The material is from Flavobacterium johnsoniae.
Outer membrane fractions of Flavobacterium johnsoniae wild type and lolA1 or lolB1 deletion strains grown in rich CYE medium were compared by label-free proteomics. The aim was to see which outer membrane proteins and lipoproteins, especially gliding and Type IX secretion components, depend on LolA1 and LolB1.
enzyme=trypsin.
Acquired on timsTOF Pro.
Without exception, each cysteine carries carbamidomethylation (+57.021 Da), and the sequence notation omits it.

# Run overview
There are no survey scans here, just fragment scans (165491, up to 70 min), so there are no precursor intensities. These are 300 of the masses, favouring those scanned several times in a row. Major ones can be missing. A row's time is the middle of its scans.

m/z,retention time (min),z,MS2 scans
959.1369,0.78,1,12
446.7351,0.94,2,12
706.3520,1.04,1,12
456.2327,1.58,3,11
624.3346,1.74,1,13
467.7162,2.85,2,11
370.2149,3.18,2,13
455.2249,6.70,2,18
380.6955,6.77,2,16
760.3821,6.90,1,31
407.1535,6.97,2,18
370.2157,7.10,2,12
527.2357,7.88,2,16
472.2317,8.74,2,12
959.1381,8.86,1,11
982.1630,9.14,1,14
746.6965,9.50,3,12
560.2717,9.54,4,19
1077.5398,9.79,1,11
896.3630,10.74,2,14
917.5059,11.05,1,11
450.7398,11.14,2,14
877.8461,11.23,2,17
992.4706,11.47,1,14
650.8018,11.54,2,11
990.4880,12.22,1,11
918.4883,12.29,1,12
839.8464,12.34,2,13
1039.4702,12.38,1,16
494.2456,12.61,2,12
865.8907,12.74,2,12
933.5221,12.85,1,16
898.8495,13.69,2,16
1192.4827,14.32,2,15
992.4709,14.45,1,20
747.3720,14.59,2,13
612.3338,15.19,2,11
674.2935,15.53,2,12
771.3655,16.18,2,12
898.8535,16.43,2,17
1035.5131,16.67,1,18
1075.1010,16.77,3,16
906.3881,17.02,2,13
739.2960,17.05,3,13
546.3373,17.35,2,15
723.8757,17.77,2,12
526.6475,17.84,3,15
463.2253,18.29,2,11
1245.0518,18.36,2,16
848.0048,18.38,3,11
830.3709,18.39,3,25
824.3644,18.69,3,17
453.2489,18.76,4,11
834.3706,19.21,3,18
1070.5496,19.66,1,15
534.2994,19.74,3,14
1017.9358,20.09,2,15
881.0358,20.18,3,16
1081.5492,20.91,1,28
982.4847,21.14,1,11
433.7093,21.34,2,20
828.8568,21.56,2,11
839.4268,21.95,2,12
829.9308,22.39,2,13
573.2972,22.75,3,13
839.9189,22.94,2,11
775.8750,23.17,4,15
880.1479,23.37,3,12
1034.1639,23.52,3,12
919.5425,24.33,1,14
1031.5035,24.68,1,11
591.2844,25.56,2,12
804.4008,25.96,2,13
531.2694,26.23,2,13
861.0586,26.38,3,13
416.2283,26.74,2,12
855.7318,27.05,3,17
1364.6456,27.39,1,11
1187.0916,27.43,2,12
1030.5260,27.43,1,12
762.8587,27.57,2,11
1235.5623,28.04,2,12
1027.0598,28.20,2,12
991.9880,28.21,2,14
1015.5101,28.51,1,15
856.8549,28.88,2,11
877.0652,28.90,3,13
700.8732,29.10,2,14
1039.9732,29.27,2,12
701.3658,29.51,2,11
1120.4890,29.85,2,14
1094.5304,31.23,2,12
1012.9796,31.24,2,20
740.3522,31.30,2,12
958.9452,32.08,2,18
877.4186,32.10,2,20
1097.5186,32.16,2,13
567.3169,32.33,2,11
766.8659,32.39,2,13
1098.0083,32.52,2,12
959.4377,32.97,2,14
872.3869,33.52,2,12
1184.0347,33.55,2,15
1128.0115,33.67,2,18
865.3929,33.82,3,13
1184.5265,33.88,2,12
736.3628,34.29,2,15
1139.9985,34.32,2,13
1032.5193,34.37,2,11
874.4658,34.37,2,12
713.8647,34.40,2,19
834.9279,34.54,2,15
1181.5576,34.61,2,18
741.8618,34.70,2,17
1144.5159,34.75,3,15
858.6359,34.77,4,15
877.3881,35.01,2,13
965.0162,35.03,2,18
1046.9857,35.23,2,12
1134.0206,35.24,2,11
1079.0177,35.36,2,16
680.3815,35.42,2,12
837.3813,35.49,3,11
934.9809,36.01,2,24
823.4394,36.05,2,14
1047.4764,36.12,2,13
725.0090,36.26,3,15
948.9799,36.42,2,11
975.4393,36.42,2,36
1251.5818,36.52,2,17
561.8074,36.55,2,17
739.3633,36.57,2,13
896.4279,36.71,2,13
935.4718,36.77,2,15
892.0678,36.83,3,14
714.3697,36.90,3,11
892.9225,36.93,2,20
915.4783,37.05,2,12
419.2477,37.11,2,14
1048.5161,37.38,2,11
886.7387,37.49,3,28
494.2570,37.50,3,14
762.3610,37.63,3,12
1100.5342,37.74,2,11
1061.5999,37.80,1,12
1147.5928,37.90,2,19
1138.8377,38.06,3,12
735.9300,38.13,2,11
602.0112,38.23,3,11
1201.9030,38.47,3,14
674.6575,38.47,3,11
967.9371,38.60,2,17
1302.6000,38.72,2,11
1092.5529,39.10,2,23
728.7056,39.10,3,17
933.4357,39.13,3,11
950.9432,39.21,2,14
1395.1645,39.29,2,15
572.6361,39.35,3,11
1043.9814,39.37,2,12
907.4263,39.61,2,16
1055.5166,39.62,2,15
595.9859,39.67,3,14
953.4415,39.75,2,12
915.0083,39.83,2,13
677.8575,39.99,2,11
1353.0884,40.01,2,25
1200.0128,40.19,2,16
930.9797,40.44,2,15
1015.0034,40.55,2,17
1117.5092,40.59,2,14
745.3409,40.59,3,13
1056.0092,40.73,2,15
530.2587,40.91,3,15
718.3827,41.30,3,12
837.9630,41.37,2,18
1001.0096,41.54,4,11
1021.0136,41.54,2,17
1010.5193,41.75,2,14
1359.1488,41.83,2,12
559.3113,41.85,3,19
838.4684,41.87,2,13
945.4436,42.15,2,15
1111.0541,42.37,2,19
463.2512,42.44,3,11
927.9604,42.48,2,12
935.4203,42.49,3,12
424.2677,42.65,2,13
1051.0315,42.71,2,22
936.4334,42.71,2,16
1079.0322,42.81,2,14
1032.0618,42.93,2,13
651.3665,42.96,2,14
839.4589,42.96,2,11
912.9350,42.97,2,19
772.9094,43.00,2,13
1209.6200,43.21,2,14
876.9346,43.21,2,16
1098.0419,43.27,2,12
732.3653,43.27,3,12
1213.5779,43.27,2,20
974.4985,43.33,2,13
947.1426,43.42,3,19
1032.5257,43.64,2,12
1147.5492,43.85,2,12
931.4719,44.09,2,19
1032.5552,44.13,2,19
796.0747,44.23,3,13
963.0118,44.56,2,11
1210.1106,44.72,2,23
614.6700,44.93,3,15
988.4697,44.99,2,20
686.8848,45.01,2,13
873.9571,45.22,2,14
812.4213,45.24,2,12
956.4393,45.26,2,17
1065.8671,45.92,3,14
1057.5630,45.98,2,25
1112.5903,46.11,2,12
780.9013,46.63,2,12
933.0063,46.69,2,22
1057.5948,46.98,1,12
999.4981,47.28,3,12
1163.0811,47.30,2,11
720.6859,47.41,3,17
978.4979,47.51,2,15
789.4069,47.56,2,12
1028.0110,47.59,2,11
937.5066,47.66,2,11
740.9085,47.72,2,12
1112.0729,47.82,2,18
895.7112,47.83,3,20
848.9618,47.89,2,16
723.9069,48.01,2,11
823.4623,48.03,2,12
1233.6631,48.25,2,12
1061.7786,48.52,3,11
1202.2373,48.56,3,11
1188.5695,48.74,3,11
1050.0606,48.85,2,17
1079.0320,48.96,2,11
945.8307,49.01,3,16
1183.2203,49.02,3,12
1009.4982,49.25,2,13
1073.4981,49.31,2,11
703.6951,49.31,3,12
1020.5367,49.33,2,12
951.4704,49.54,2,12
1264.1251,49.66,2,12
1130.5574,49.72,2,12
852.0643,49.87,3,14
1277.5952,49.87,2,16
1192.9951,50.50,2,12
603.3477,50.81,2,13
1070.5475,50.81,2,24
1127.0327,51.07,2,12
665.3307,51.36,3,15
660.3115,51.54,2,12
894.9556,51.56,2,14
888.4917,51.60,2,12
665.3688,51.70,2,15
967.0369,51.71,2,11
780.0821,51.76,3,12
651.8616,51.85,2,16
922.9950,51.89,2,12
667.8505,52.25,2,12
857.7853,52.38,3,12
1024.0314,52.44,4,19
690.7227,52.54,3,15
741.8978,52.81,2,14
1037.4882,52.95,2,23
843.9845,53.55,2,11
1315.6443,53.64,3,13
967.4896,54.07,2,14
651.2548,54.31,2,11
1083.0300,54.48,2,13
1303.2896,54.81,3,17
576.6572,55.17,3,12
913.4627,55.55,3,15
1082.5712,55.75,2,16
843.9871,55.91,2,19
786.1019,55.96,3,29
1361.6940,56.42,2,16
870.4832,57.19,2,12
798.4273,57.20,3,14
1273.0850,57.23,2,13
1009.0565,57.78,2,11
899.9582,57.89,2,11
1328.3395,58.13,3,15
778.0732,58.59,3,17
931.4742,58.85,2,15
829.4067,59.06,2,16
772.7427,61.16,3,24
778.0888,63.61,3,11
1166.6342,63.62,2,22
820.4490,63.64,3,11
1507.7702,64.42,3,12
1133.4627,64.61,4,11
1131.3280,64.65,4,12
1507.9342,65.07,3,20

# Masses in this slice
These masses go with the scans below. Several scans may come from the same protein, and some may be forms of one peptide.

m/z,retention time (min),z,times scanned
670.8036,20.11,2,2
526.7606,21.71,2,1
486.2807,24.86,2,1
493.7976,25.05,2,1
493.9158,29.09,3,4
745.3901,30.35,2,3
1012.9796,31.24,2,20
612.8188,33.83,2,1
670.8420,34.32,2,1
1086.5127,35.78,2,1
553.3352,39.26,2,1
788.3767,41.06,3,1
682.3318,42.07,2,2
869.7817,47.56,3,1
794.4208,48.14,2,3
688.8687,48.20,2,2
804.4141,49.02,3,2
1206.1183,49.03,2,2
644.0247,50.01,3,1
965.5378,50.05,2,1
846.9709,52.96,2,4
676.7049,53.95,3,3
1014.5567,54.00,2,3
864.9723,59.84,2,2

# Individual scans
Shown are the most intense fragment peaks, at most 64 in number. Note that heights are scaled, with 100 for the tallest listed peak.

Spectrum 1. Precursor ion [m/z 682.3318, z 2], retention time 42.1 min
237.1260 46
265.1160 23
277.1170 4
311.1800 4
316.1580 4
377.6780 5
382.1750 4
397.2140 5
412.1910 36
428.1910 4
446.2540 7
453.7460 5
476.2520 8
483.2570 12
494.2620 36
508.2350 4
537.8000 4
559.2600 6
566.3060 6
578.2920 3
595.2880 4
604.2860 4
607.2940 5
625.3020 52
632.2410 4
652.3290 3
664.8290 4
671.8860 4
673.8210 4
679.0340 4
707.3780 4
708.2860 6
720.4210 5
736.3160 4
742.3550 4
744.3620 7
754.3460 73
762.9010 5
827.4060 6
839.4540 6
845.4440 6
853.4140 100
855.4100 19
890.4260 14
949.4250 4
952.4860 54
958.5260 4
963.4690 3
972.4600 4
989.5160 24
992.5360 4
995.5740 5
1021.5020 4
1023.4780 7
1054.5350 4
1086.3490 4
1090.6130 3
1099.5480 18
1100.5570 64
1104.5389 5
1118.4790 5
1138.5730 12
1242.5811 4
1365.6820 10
Matched peaks:
ion	m/z
y3	397.2140
y4	494.2620
y5	625.3020
y6	754.3460
y6²⁺	377.6780
y7	853.4140
y8	952.4860
y9	1099.5480
b2	265.1160
b3	412.1910
y4-H2O	476.2520
y5-H2O	607.2940
a2	237.1260
p-NH3²⁺	673.8210
Best match: TYFVVEMPSYK, near certain

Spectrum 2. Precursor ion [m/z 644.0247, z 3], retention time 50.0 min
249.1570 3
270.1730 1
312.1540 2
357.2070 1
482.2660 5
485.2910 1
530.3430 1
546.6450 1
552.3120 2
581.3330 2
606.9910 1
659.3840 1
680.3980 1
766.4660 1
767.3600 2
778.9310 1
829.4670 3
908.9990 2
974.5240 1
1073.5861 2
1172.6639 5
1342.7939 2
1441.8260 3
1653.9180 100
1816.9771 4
Matched peaks:
ion	m/z
y4	530.3430
y5	659.3840
y8	974.5240
y9	1073.5861
y10	1172.6639
y12	1342.7939
y13	1441.8260
y14²⁺	778.9310
y15	1653.9180
y16	1816.9771
y16²⁺	908.9990
a2	249.1570
internal PDV	312.1540
internal PDVAVV	581.3330
Best match: LYPDVAVVVTDVENLKR, near certain

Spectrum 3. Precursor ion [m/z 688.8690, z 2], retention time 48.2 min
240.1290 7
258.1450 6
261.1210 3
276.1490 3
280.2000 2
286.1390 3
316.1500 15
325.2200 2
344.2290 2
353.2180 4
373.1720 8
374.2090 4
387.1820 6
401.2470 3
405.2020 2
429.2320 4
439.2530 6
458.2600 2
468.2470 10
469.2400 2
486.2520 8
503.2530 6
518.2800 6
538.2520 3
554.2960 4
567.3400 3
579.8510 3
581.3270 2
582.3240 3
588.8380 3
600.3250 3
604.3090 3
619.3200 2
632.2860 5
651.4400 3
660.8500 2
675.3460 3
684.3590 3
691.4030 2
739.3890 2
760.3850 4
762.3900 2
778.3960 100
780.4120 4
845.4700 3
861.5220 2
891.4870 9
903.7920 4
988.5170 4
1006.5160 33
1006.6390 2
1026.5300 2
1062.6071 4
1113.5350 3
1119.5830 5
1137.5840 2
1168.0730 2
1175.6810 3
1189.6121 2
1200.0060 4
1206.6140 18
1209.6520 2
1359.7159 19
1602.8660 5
Matched peaks:
ion	m/z
y3	405.2020
y4	518.2800
y6	778.3960
y7	891.4870
y8	1006.5160
y9	1119.5830
y10	1206.6140
b3	258.1450
b5	486.2520
y3-H2O	387.1820
y6-H2O	760.3850
y8-H2O	988.5170
y10-NH3	1189.6121
b4-H2O	353.2180
b5-H2O	468.2470
b6-H2O	581.3270
a5	458.2600
internal PY	261.1210
internal SLD	316.1500
internal IPY	374.2090
internal ISLD	429.2320
internal LDIP	439.2530
Best match: GISLDIPYLEEK, near certain

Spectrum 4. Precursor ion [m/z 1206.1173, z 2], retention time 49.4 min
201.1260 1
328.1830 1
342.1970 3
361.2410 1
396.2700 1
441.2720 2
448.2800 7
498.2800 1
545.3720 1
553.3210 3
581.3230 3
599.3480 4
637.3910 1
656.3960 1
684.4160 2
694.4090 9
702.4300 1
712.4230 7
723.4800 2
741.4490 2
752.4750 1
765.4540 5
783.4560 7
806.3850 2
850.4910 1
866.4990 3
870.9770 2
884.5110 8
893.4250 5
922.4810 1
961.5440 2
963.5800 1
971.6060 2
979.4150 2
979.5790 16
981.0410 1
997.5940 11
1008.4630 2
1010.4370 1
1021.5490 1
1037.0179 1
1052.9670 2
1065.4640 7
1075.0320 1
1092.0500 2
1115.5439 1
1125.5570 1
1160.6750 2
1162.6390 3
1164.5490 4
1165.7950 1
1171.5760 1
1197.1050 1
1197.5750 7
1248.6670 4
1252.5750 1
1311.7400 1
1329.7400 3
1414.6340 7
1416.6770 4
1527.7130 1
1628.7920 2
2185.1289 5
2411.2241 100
Matched peaks:
ion	m/z
y3	361.2410
y4	448.2800
y7	806.3850
y8	893.4250
y9	1008.4630
y10	1065.4640
y11	1164.5490
y13	1414.6340
y14	1527.7130
y15	1628.7920
y21²⁺	1092.0500
b3	342.1970
b4	441.2720
b6	599.3480
b7	712.4230
b8	783.4560
b9	884.5110
b10	997.5940
b11	1160.6750
b6-H2O	581.3230
b7-H2O	694.4090
b8-H2O	765.4540
b9-H2O	866.4990
b10-H2O	979.5790
a2	201.1260
p-H2O²⁺	1197.1050
p	2411.2241
Best match: EVLVGTLATIYSVGDSDNESTIK, near certain

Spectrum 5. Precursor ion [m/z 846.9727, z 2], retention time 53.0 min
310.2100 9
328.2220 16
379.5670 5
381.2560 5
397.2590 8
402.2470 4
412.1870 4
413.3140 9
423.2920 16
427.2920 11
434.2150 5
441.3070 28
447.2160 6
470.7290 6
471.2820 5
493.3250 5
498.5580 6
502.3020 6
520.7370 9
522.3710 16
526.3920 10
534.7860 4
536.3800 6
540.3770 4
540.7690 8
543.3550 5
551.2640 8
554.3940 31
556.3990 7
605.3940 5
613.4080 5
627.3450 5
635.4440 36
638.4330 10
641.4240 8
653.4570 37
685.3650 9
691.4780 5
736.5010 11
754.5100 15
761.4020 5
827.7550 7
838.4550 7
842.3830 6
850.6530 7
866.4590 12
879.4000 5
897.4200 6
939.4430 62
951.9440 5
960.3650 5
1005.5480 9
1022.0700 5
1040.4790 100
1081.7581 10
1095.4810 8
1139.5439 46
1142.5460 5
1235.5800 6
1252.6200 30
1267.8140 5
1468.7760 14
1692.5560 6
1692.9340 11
Matched peaks:
ion	m/z
y7	842.3830
y8	939.4430
y9	1040.4790
y9²⁺	520.7370
y10	1139.5439
y11	1252.6200
b3	328.2220
b4	441.3070
b5	554.3940
b6	653.4570
b7	754.5100
b3-H2O	310.2100
b4-H2O	423.2920
b5-H2O	536.3800
b6-H2O	635.4440
b7-H2O	736.5010
a4	413.3140
a5	526.3920
p-NH3²⁺	838.4550
p	1692.9340
internal TILV	427.2920
Best match: LITILVTPFTTCSAR, very likely

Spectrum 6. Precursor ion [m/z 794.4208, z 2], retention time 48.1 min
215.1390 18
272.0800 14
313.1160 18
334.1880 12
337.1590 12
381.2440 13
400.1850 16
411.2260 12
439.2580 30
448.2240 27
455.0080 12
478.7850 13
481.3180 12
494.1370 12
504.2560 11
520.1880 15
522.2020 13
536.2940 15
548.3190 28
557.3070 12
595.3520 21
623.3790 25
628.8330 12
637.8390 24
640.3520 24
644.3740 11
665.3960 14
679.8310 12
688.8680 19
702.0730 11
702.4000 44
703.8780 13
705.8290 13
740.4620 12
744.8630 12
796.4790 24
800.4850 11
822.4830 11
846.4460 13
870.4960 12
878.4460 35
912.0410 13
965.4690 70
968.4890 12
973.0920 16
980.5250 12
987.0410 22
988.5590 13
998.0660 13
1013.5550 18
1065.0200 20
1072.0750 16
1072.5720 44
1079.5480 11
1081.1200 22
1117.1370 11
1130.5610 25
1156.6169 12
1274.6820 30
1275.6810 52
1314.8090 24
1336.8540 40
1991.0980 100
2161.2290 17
Matched peaks:
ion	m/z
y3	448.2240
y7	878.4460
y8	965.4690
y11	1274.6820
y11²⁺	637.8390
b4	411.2260
b6	623.3790
y11-H2O²⁺	628.8330
Best match: AIEPVISPLGYDWK, very likely

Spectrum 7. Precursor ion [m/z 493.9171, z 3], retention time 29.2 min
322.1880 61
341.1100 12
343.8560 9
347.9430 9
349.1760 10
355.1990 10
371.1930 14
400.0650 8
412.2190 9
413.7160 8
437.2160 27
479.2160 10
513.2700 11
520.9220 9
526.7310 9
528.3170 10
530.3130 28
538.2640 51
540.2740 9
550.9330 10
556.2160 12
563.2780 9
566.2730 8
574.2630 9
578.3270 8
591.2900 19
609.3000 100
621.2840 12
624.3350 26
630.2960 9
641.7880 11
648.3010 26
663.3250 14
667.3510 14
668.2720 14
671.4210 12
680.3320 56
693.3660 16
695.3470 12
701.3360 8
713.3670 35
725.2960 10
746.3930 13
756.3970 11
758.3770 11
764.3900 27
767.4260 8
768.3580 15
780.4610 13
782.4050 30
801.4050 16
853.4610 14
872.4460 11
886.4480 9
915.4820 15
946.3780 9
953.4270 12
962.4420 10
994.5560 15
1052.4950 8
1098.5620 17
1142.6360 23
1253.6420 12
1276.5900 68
Matched peaks:
ion	m/z
y2	322.1880
y3	437.2160
y4	538.2640
y5	609.3000
y6	680.3320
y9	953.4270
y10	1052.4950
y5-H2O	591.2900
y13-NH3²⁺	667.3510
b6-H2O	624.3350
b8-H2O	782.4050
b11-H2O²⁺	513.2700
Best match: EGLKVDASAATDFR, near certain

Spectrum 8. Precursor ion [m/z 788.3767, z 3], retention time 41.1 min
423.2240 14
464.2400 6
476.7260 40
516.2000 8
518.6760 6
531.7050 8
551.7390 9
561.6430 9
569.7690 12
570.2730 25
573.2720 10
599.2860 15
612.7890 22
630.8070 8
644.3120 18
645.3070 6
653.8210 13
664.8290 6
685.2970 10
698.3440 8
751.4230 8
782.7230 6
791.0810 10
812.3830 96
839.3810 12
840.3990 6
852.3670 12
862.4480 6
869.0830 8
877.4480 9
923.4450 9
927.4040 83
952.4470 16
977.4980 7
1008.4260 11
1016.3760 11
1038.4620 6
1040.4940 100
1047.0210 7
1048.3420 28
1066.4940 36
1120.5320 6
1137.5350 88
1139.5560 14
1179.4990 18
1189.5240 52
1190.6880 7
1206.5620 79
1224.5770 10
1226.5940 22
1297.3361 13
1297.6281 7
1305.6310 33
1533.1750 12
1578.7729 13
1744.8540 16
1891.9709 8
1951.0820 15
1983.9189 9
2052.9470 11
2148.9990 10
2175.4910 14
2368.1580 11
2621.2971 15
Matched peaks:
ion	m/z
y3	423.2240
y6	812.3830
y7	927.4040
y8	1040.4940
y9	1139.5560
y10	1226.5940
y11	1297.6281
y18	2148.9990
b7	839.3810
b8	952.4470
b8²⁺	476.7260
b9	1066.4940
b10	1137.5350
b11	1224.5770
b11²⁺	612.7890
b11-H2O	1206.5620
b12-H2O	1305.6310
b12-NH3²⁺	653.8210
Best match: TITHEPCLNASVIDPEYFEK, near certain

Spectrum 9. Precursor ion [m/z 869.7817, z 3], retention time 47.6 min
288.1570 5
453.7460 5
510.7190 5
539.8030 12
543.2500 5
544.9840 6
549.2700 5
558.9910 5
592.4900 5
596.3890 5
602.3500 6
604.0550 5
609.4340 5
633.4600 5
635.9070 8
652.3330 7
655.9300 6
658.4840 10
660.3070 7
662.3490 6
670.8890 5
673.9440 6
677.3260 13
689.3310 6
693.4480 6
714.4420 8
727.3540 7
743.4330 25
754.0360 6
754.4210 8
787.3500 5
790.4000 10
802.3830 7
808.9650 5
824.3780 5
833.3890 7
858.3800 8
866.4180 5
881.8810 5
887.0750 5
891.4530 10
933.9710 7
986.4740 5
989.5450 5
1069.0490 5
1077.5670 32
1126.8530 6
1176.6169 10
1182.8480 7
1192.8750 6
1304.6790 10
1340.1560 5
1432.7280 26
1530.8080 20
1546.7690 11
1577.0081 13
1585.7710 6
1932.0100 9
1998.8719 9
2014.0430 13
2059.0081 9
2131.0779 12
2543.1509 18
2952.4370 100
Matched peaks:
ion	m/z
y7	743.4330
y8²⁺	453.7460
y10	1077.5670
y11	1176.6169
y12	1304.6790
y13	1432.7280
y14	1546.7690
b3	288.1570
b5	549.2700
b6	677.3260
b7	790.4000
b8	891.4530
b14	1530.8080
b6-NH3	660.3070
Best match: TSVFNQLTGLNQQVGNYPGITVEK, near certain

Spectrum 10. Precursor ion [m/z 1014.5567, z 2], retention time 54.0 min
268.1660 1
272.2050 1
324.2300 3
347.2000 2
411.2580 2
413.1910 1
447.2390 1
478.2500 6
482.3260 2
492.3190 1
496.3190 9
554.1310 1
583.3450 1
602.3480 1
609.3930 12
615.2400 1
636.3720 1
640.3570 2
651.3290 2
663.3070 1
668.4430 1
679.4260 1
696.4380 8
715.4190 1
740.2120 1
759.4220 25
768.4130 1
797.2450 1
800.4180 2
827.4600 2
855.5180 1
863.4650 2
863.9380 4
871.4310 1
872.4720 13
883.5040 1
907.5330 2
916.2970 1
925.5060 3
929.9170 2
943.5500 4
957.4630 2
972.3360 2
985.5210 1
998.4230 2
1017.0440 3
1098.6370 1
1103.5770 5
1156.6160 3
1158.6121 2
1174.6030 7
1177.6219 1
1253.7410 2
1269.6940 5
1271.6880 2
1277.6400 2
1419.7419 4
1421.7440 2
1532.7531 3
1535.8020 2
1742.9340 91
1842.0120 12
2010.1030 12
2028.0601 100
Matched peaks:
ion	m/z
y3	347.2000
y4	478.2500
y7	759.4220
y9	943.5500
y10	1103.5770
y11	1174.6030
y17	1742.9340
y18	1842.0120
b5	496.3190
b6	609.3930
b7	696.4380
b12	1156.6160
b13	1269.6940
y17-NH3²⁺	863.4650
b3-H2O	268.1660
b10-H2O	907.5330
b15-H2O	1419.7419
a7	668.4430
internal PLI	324.2300
Best match: SVVPLISGTACAIPAIMATR, near certain

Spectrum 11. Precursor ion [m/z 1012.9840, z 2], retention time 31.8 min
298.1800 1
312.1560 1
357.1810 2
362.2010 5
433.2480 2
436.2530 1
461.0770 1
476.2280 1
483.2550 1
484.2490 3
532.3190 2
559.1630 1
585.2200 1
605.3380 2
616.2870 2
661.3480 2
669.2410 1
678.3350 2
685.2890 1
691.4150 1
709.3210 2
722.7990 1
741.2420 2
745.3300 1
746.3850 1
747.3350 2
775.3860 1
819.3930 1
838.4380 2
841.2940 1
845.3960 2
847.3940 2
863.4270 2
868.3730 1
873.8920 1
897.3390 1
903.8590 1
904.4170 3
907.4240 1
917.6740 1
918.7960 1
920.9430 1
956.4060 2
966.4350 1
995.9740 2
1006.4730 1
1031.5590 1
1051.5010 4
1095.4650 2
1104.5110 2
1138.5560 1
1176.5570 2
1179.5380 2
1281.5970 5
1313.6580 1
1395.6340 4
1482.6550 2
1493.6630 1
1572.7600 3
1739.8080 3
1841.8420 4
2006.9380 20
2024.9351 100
Matched peaks:
ion	m/z
y3	362.2010
y4	433.2480
y5	532.3190
y6	661.3480
y7	775.3860
y9	1051.5010
y14²⁺	819.3930
b6	616.2870
b7	745.3300
b13	1493.6630
b5-H2O	483.2550
b5-NH3	484.2490
p	2024.9351
Best match: ANTTLDETQFENEVASQK, very likely

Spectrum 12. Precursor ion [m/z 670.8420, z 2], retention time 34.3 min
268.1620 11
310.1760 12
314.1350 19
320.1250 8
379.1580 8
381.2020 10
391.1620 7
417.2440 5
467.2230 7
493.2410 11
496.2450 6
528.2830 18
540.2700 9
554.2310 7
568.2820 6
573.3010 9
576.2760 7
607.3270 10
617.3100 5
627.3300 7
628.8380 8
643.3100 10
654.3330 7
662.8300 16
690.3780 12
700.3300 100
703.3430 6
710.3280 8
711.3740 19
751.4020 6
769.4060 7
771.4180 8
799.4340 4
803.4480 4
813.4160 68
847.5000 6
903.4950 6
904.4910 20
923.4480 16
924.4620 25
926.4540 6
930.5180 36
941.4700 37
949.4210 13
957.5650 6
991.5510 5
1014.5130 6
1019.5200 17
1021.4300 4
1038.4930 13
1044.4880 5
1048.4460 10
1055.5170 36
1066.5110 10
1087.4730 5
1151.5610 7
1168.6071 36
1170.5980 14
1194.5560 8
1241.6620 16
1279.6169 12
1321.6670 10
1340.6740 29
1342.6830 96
Matched peaks:
ion	m/z
y2	310.1760
y4	496.2450
y5	643.3100
y6	700.3300
y7	813.4160
y8	941.4700
y9	1055.5170
y10	1168.6071
b5	528.2830
b11	1194.5560
y8-H2O	923.4480
y8-NH3	924.4620
y9-NH3	1038.4930
y10-NH3	1151.5610
b3-H2O	268.1620
internal GFD	320.1250
internal GFDA	391.1620
Best match: ATINQIGFDAYK, near certain

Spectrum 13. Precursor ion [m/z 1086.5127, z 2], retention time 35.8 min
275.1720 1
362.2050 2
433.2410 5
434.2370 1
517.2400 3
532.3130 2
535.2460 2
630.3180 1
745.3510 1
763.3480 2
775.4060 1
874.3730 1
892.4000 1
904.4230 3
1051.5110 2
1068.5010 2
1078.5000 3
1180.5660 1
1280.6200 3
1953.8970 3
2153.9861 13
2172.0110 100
Compared with scan 11, this peptide measures about 147.06 Da heavier. The peaks in common include that scan's y3, y4, y5 and y9. Shifted by that mass: that scan's b6 to 763.3480 (b7 here), b7 to 892.4000 (b8 here).
Matched peaks:
ion	m/z
y2	275.1720
y3	362.2050
y4	433.2410
y5	532.3130
y7	775.4060
y8	904.4230
y9	1051.5110
y11	1280.6200
y17	1953.8970
b5	535.2460
b7	763.3480
b8	892.4000
b5-H2O	517.2400
b6-H2O	630.3180
b7-H2O	745.3510
p	2172.0110
Best match: FANTTLDETQFENEVASQK, near certain

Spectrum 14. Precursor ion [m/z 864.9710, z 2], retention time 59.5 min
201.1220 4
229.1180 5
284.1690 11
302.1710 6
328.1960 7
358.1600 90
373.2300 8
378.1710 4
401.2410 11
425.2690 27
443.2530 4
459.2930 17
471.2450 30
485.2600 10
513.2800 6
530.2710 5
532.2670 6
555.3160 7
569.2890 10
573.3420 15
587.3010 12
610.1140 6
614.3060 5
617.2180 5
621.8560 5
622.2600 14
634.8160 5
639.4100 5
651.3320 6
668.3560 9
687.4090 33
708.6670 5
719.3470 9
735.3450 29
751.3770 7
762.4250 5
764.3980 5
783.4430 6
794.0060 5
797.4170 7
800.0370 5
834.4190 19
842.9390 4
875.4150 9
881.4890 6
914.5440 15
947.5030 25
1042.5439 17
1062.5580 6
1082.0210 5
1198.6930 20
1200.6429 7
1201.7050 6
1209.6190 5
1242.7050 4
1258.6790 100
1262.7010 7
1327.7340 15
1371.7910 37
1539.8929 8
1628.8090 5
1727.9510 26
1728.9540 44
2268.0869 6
Matched peaks:
ion	m/z
y5	622.2600
y6	735.3450
y7	834.4190
y8	947.5030
y11	1258.6790
b2	229.1180
b3	358.1600
b4	471.2450
b6-H2O	651.3320
a2	201.1220
a4	443.2530
Best match: DLEIPTILVINMSDR, near certain
Further peaks fit a co-eluting peptide: TSLVEGVENILNLQAK, 2+, precursor 864.47. Ions: b3 302.1710, b4 401.2410, y4 459.2930, b6 587.3010, b10 1042.5439

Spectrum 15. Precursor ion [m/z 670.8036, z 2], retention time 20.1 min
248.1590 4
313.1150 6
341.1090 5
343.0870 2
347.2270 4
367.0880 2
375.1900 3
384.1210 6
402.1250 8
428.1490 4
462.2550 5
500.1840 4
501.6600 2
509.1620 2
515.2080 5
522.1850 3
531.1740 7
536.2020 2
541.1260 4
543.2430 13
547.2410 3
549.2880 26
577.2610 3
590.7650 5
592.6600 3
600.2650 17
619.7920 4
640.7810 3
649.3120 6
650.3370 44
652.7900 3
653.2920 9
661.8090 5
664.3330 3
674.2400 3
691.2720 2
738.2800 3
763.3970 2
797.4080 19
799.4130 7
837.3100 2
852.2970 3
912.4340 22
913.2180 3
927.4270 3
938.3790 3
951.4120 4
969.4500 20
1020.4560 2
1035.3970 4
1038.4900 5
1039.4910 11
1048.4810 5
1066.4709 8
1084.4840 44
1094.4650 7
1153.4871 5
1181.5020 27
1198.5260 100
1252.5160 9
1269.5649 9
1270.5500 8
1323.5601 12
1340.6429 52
Matched peaks: none made
Best match: not identified

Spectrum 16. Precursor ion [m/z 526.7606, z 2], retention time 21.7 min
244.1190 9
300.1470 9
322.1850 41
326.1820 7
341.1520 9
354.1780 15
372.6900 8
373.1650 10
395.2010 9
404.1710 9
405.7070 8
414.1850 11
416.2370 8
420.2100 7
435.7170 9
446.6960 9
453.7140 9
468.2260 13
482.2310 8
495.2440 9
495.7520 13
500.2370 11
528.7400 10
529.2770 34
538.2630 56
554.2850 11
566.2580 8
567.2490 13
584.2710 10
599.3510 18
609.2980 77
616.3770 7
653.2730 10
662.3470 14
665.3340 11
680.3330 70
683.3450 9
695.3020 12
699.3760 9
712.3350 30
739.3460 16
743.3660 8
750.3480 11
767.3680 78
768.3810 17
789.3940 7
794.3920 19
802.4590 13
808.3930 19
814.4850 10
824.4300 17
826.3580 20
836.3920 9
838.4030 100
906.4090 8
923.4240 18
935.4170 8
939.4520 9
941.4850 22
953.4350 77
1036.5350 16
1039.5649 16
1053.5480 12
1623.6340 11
Relative to scan 7, the neutral mass is about 427.22 Da lighter. The peaks in common include scan 7's y2, y4, y5, y6 and y9.
Matched peaks:
ion	m/z
y2	322.1850
y4	538.2630
y5	609.2980
y6	680.3330
y7	767.3680
y8	838.4030
y9	953.4350
b4	373.1650
y7-NH3	750.3480
y9-H2O	935.4170
Best match: VDASAATDFR, very likely

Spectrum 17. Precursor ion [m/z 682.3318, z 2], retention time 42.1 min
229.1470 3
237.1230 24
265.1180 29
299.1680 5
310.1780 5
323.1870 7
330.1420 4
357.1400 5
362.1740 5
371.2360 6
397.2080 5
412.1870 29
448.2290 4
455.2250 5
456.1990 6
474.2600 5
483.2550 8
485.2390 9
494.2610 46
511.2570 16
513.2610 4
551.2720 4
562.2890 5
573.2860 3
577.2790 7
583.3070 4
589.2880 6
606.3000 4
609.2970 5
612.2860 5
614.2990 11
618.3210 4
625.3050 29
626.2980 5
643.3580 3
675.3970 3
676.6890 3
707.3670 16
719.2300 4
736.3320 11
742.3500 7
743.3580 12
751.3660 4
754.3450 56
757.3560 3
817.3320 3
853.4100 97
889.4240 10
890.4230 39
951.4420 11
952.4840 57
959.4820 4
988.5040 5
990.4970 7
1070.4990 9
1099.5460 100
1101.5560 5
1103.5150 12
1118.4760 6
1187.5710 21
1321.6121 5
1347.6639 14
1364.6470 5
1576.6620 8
Same precursor as scan 1 and at about the same time. The peaks in common include that scan's b3, y3, y4, y5, y6, y7, y8 and y9.
Matched peaks:
ion	m/z
y2	310.1780
y3	397.2080
y4	494.2610
y5	625.3050
y6	754.3450
y7	853.4100
y8	952.4840
y9	1099.5460
b2	265.1180
b3	412.1870
b4	511.2570
y6-H2O	736.3320
a2	237.1230
Best match: TYFVVEMPSYK, near certain

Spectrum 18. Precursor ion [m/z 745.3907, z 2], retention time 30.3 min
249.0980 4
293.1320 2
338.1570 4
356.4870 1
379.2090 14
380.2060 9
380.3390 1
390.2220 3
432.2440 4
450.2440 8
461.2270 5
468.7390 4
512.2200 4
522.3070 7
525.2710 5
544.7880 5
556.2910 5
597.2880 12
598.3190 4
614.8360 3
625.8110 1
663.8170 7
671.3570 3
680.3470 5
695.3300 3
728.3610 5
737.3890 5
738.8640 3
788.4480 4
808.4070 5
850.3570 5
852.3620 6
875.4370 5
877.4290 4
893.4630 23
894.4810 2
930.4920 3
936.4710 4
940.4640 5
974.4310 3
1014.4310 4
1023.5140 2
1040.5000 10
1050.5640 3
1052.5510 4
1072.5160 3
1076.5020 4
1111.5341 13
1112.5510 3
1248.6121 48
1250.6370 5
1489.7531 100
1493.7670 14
Matched peaks:
ion	m/z
y7	893.4630
y9²⁺	556.2910
y10	1248.6121
b3	379.2090
b4	450.2440
b7	808.4070
b8	936.4710
b8²⁺	468.7390
b9²⁺	525.2710
y8-NH3	1023.5140
b4-H2O	432.2440
b11-NH3²⁺	663.8170
p	1489.7531
Best match: LQHAFPNQLMYK, near certain

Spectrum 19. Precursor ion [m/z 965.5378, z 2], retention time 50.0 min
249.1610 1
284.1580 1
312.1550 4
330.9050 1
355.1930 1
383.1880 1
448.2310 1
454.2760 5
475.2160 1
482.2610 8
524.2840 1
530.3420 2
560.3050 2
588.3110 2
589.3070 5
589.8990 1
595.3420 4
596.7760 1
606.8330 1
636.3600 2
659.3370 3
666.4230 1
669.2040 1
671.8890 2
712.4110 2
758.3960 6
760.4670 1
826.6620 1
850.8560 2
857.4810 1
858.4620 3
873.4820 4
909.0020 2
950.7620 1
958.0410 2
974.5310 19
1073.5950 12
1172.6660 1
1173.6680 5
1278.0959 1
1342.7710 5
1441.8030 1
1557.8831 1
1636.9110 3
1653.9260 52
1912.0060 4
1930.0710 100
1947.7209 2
Same neutral mass as scan 2, in a different charge state and at about the same time. Shared peaks include scan 2's y4, y8, y9, y10, y12, y15 and y16²⁺.
Matched peaks:
ion	m/z
y4	530.3420
y7	873.4820
y8	974.5310
y9	1073.5950
y10	1172.6660
y11²⁺	636.3600
y12	1342.7710
y12²⁺	671.8890
y15	1653.9260
y16²⁺	909.0020
b5	588.3110
b6	659.3370
b8	857.4810
y13-H2O²⁺	712.4110
y15-NH3	1636.9110
a2	249.1610
a5	560.3050
p	1930.0710
internal PDV	312.1550
internal YPDV	475.2160
internal PDVAV	482.2610
Best match: LYPDVAVVVTDVENLKR, near certain

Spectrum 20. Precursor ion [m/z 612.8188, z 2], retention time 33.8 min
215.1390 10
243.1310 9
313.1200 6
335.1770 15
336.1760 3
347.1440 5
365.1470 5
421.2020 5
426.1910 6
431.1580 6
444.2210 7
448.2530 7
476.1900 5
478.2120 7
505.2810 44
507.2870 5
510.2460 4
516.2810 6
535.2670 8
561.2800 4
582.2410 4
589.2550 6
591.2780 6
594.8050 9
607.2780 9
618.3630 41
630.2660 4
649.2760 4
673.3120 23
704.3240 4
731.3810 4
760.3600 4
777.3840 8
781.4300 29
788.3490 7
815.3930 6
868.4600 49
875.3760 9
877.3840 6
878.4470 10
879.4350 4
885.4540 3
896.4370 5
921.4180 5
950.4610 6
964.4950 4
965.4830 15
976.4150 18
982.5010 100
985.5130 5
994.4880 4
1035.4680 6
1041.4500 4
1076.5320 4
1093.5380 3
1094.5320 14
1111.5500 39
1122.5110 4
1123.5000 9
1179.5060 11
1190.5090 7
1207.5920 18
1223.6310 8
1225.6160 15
Matched peaks:
ion	m/z
y3	335.1770
y4	448.2530
y5	505.2810
y6	618.3630
y7	781.4300
y8	868.4600
y9	982.5010
y10	1111.5500
b2	243.1310
b5	607.2780
b7	777.3840
y9-H2O	964.4950
y9-NH3	965.4830
y10-H2O	1093.5380
y10-NH3	1094.5320
b4-H2O	426.1910
b5-H2O	589.2550
b7-NH3	760.3600
a2	215.1390
internal NSY	365.1470
Best match: IENSYIGIMGK, near certain
Further peaks fit a co-eluting peptide: FTTSDYGMFR, 2+, precursor 612.77. Ions: y4 510.2460, y5 673.3120, y7 875.3760, y8 976.4150

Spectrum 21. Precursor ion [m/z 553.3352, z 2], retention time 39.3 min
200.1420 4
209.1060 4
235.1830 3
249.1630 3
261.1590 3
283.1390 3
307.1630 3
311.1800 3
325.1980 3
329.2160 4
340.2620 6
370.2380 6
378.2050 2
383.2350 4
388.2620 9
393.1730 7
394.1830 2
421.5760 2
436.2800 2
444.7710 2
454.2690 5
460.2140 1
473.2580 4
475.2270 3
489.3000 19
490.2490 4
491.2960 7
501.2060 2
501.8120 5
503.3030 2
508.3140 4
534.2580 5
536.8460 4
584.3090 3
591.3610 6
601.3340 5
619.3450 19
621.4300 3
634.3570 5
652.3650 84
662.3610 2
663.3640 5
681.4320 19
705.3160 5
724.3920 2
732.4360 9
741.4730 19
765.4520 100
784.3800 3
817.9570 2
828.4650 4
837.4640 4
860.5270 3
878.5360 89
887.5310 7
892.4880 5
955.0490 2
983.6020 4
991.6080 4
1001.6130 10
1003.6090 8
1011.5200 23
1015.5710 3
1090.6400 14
Matched peaks:
ion	m/z
y3	388.2620
y4	489.3000
y5	652.3650
y6	765.4520
y6²⁺	383.2350
y7	878.5360
y8	991.6080
y5-H2O	634.3570
y7-H2O	860.5270
b7-H2O	828.4650
a2	200.1420
internal LLI	340.2620
internal IYT	378.2050
Best match: NLLIYTQIK, near certain

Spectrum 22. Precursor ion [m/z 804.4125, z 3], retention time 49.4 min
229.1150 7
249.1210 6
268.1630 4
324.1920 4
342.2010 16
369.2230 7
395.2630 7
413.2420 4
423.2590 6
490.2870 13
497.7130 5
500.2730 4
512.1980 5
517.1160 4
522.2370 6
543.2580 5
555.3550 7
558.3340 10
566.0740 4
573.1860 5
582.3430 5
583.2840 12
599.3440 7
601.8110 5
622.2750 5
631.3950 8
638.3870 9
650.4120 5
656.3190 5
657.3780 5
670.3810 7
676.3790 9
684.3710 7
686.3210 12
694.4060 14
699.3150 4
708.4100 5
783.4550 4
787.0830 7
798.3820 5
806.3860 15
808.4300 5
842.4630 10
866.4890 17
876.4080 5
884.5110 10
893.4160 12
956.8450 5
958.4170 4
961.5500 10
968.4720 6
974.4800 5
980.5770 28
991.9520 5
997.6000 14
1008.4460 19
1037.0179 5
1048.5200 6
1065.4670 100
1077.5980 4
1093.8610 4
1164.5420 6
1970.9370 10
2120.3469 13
Same neutral mass as scan 4, at another charge and at about the same time. The peaks in common include scan 4's b8, b9, b10, y7, y8, y9, y10 and y11.
Matched peaks:
ion	m/z
y7	806.3860
y8	893.4160
y9	1008.4460
y10	1065.4670
y11	1164.5420
y19	1970.9370
b2	229.1150
b3	342.2010
b6	599.3440
b8	783.4550
b9	884.5110
b10	997.6000
y8-NH3	876.4080
y13-NH3²⁺	699.3150
b3-H2O	324.1920
b4-H2O	423.2590
b7-H2O	694.4060
b9-H2O	866.4890
Best match: EVLVGTLATIYSVGDSDNESTIK, near certain

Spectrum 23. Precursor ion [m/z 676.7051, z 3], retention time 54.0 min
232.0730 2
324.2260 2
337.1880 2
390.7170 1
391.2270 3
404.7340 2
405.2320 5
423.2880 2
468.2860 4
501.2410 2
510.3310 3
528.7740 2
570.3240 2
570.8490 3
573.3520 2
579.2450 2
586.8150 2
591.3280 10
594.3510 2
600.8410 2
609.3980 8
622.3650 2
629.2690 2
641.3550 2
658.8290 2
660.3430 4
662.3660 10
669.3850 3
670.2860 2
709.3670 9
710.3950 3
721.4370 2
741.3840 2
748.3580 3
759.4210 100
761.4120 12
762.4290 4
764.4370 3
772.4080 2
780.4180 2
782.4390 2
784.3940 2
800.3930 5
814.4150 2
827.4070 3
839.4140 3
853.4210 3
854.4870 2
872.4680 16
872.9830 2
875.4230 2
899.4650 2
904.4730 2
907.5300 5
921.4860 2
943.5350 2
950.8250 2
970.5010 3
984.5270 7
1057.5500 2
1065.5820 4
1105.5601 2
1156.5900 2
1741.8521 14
The same neutral mass as scan 10, at another charge and at about the same time. The peaks in common include that scan's b6, b12, y7 and y9.
Matched peaks:
ion	m/z
y5	591.3280
y6	662.3660
y7	759.4210
y9	943.5350
y18²⁺	921.4860
b6	609.3980
b9	854.4870
b12	1156.5900
b10-H2O	907.5300
internal AC	232.0730
internal PLI	324.2260
Best match: SVVPLISGTACAIPAIMATR, very likely

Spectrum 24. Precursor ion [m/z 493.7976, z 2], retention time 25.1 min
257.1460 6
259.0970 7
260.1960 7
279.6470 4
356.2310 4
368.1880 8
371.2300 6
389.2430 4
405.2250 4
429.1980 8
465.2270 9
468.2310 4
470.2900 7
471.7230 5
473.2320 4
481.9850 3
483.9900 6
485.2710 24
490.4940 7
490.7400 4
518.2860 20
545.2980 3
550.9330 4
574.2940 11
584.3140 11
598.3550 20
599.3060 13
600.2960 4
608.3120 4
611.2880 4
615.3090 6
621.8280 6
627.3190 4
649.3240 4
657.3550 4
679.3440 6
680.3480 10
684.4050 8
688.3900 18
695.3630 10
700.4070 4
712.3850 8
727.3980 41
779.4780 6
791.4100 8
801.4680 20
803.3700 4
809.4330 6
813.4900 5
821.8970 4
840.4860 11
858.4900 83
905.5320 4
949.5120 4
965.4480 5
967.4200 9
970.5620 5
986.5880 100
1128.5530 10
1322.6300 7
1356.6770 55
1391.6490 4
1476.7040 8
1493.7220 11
Matched peaks:
ion	m/z
y2	260.1960
y3	389.2430
y4	518.2860
y6	688.3900
y7	801.4680
y8	858.4900
b4	356.2310
b6	598.3550
b7	727.3980
b8	840.4860
y3-H2O	371.2300
p	986.5880
internal GIEE	429.1980
Best match: KGLGIEELK, near certain

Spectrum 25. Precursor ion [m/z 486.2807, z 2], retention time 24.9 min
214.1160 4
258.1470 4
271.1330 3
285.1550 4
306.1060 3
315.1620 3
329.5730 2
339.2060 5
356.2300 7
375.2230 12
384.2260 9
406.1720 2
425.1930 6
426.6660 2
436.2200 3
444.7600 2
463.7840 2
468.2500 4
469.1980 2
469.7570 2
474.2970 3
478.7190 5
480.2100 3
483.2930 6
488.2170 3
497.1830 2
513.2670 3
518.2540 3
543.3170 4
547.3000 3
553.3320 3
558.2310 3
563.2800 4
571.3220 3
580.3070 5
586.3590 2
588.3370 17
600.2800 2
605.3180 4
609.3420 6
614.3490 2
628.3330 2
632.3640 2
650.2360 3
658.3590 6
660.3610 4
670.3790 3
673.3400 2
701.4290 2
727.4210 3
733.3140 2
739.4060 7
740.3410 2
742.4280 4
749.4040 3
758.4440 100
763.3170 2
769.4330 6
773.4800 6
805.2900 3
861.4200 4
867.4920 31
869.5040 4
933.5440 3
Matched peaks:
ion	m/z
y3	375.2230
y4	474.2970
y5	588.3370
y6	701.4290
y7	758.4440
b2	214.1160
b4	384.2260
y2-H2O	258.1470
b6-NH3	580.3070
a4	356.2300
internal GIN	285.1550
Best match: NVGINVVEK, near certain

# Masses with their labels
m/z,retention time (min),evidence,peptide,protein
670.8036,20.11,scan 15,unknown,-
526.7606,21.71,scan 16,VDASAATDFR,Ferrous iron transport protein B (A0A1M5RGG4)
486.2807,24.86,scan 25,NVGINVVEK,Ferrous iron transport protein B (A0A1M5RGG4)
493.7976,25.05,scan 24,KGLGIEELK,Ferrous iron transport protein B (A0A1M5RGG4)
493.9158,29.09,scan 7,EGLKVDASAATDFR,Ferrous iron transport protein B (A0A1M5RGG4)
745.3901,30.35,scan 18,LQHAFPNQLMYK,Ferrous iron transport protein B (A0A1M5RGG4)
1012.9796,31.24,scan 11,ANTTLDETQFENEVASQK,Ferrous iron transport protein B (A0A1M5RGG4)
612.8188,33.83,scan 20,IENSYIGIMGK,Ferrous iron transport protein B (A0A1M5RGG4)
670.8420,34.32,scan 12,ATINQIGFDAYK,Redoxin domain protein (A5FB72)
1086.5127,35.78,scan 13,FANTTLDETQFENEVASQK,Ferrous iron transport protein B (A0A1M5RGG4)
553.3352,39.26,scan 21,NLLIYTQIK,Ferrous iron transport protein B (A0A1M5RGG4)
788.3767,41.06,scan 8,TITHEPCLNASVIDPEYFEK,Ferrous iron transport protein B (A0A1M5RGG4)
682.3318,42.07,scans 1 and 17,TYFVVEMPSYK,Ferrous iron transport protein B (A0A1M5RGG4)
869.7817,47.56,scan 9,TSVFNQLTGLNQQVGNYPGITVEK,Ferrous iron transport protein B (A0A1M5RGG4)
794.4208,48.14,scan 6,AIEPVISPLGYDWK,Ferrous iron transport protein B (A0A1M5RGG4)
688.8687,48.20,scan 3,GISLDIPYLEEK,Ferrous iron transport protein B (A0A1M5RGG4)
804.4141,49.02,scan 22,EVLVGTLATIYSVGDSDNESTIK,Ferrous iron transport protein B (A0A1M5RGG4)
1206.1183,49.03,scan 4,EVLVGTLATIYSVGDSDNESTIK,Ferrous iron transport protein B (A0A1M5RGG4)
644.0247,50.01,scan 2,LYPDVAVVVTDVENLKR,Ferrous iron transport protein B (A0A1M5RGG4)
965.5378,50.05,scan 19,LYPDVAVVVTDVENLKR,Ferrous iron transport protein B (A0A1M5RGG4)
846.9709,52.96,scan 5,LITILVTPFTTCSAR,Ferrous iron transport protein B (A0A1M5RGG4)
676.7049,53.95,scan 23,SVVPLISGTACAIPAIMATR,Ferrous iron transport protein B (A0A1M5RGG4)
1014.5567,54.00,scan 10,SVVPLISGTACAIPAIMATR,Ferrous iron transport protein B (A0A1M5RGG4)
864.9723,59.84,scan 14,DLEIPTILVINMSDR,Ferrous iron transport protein B (A0A1M5RGG4)

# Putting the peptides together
- Scans 1, 2, 3, 4, 5, 6, 7, 8, 9, 10, 11, 13, 14, 16, 17, 18, 19, 20, 21, 22, 23, 24 and 25: 19 peptides of Ferrous iron transport protein B (SAMN05444388_108139, A0A1M5RGG4). These scans cover residues 19-42, 87-127, 132-143, 155-163, 171-202, 253-266, 383-402, 411-425, 481-491, 497-505, 547-590 and 603-625 of its 699 residues.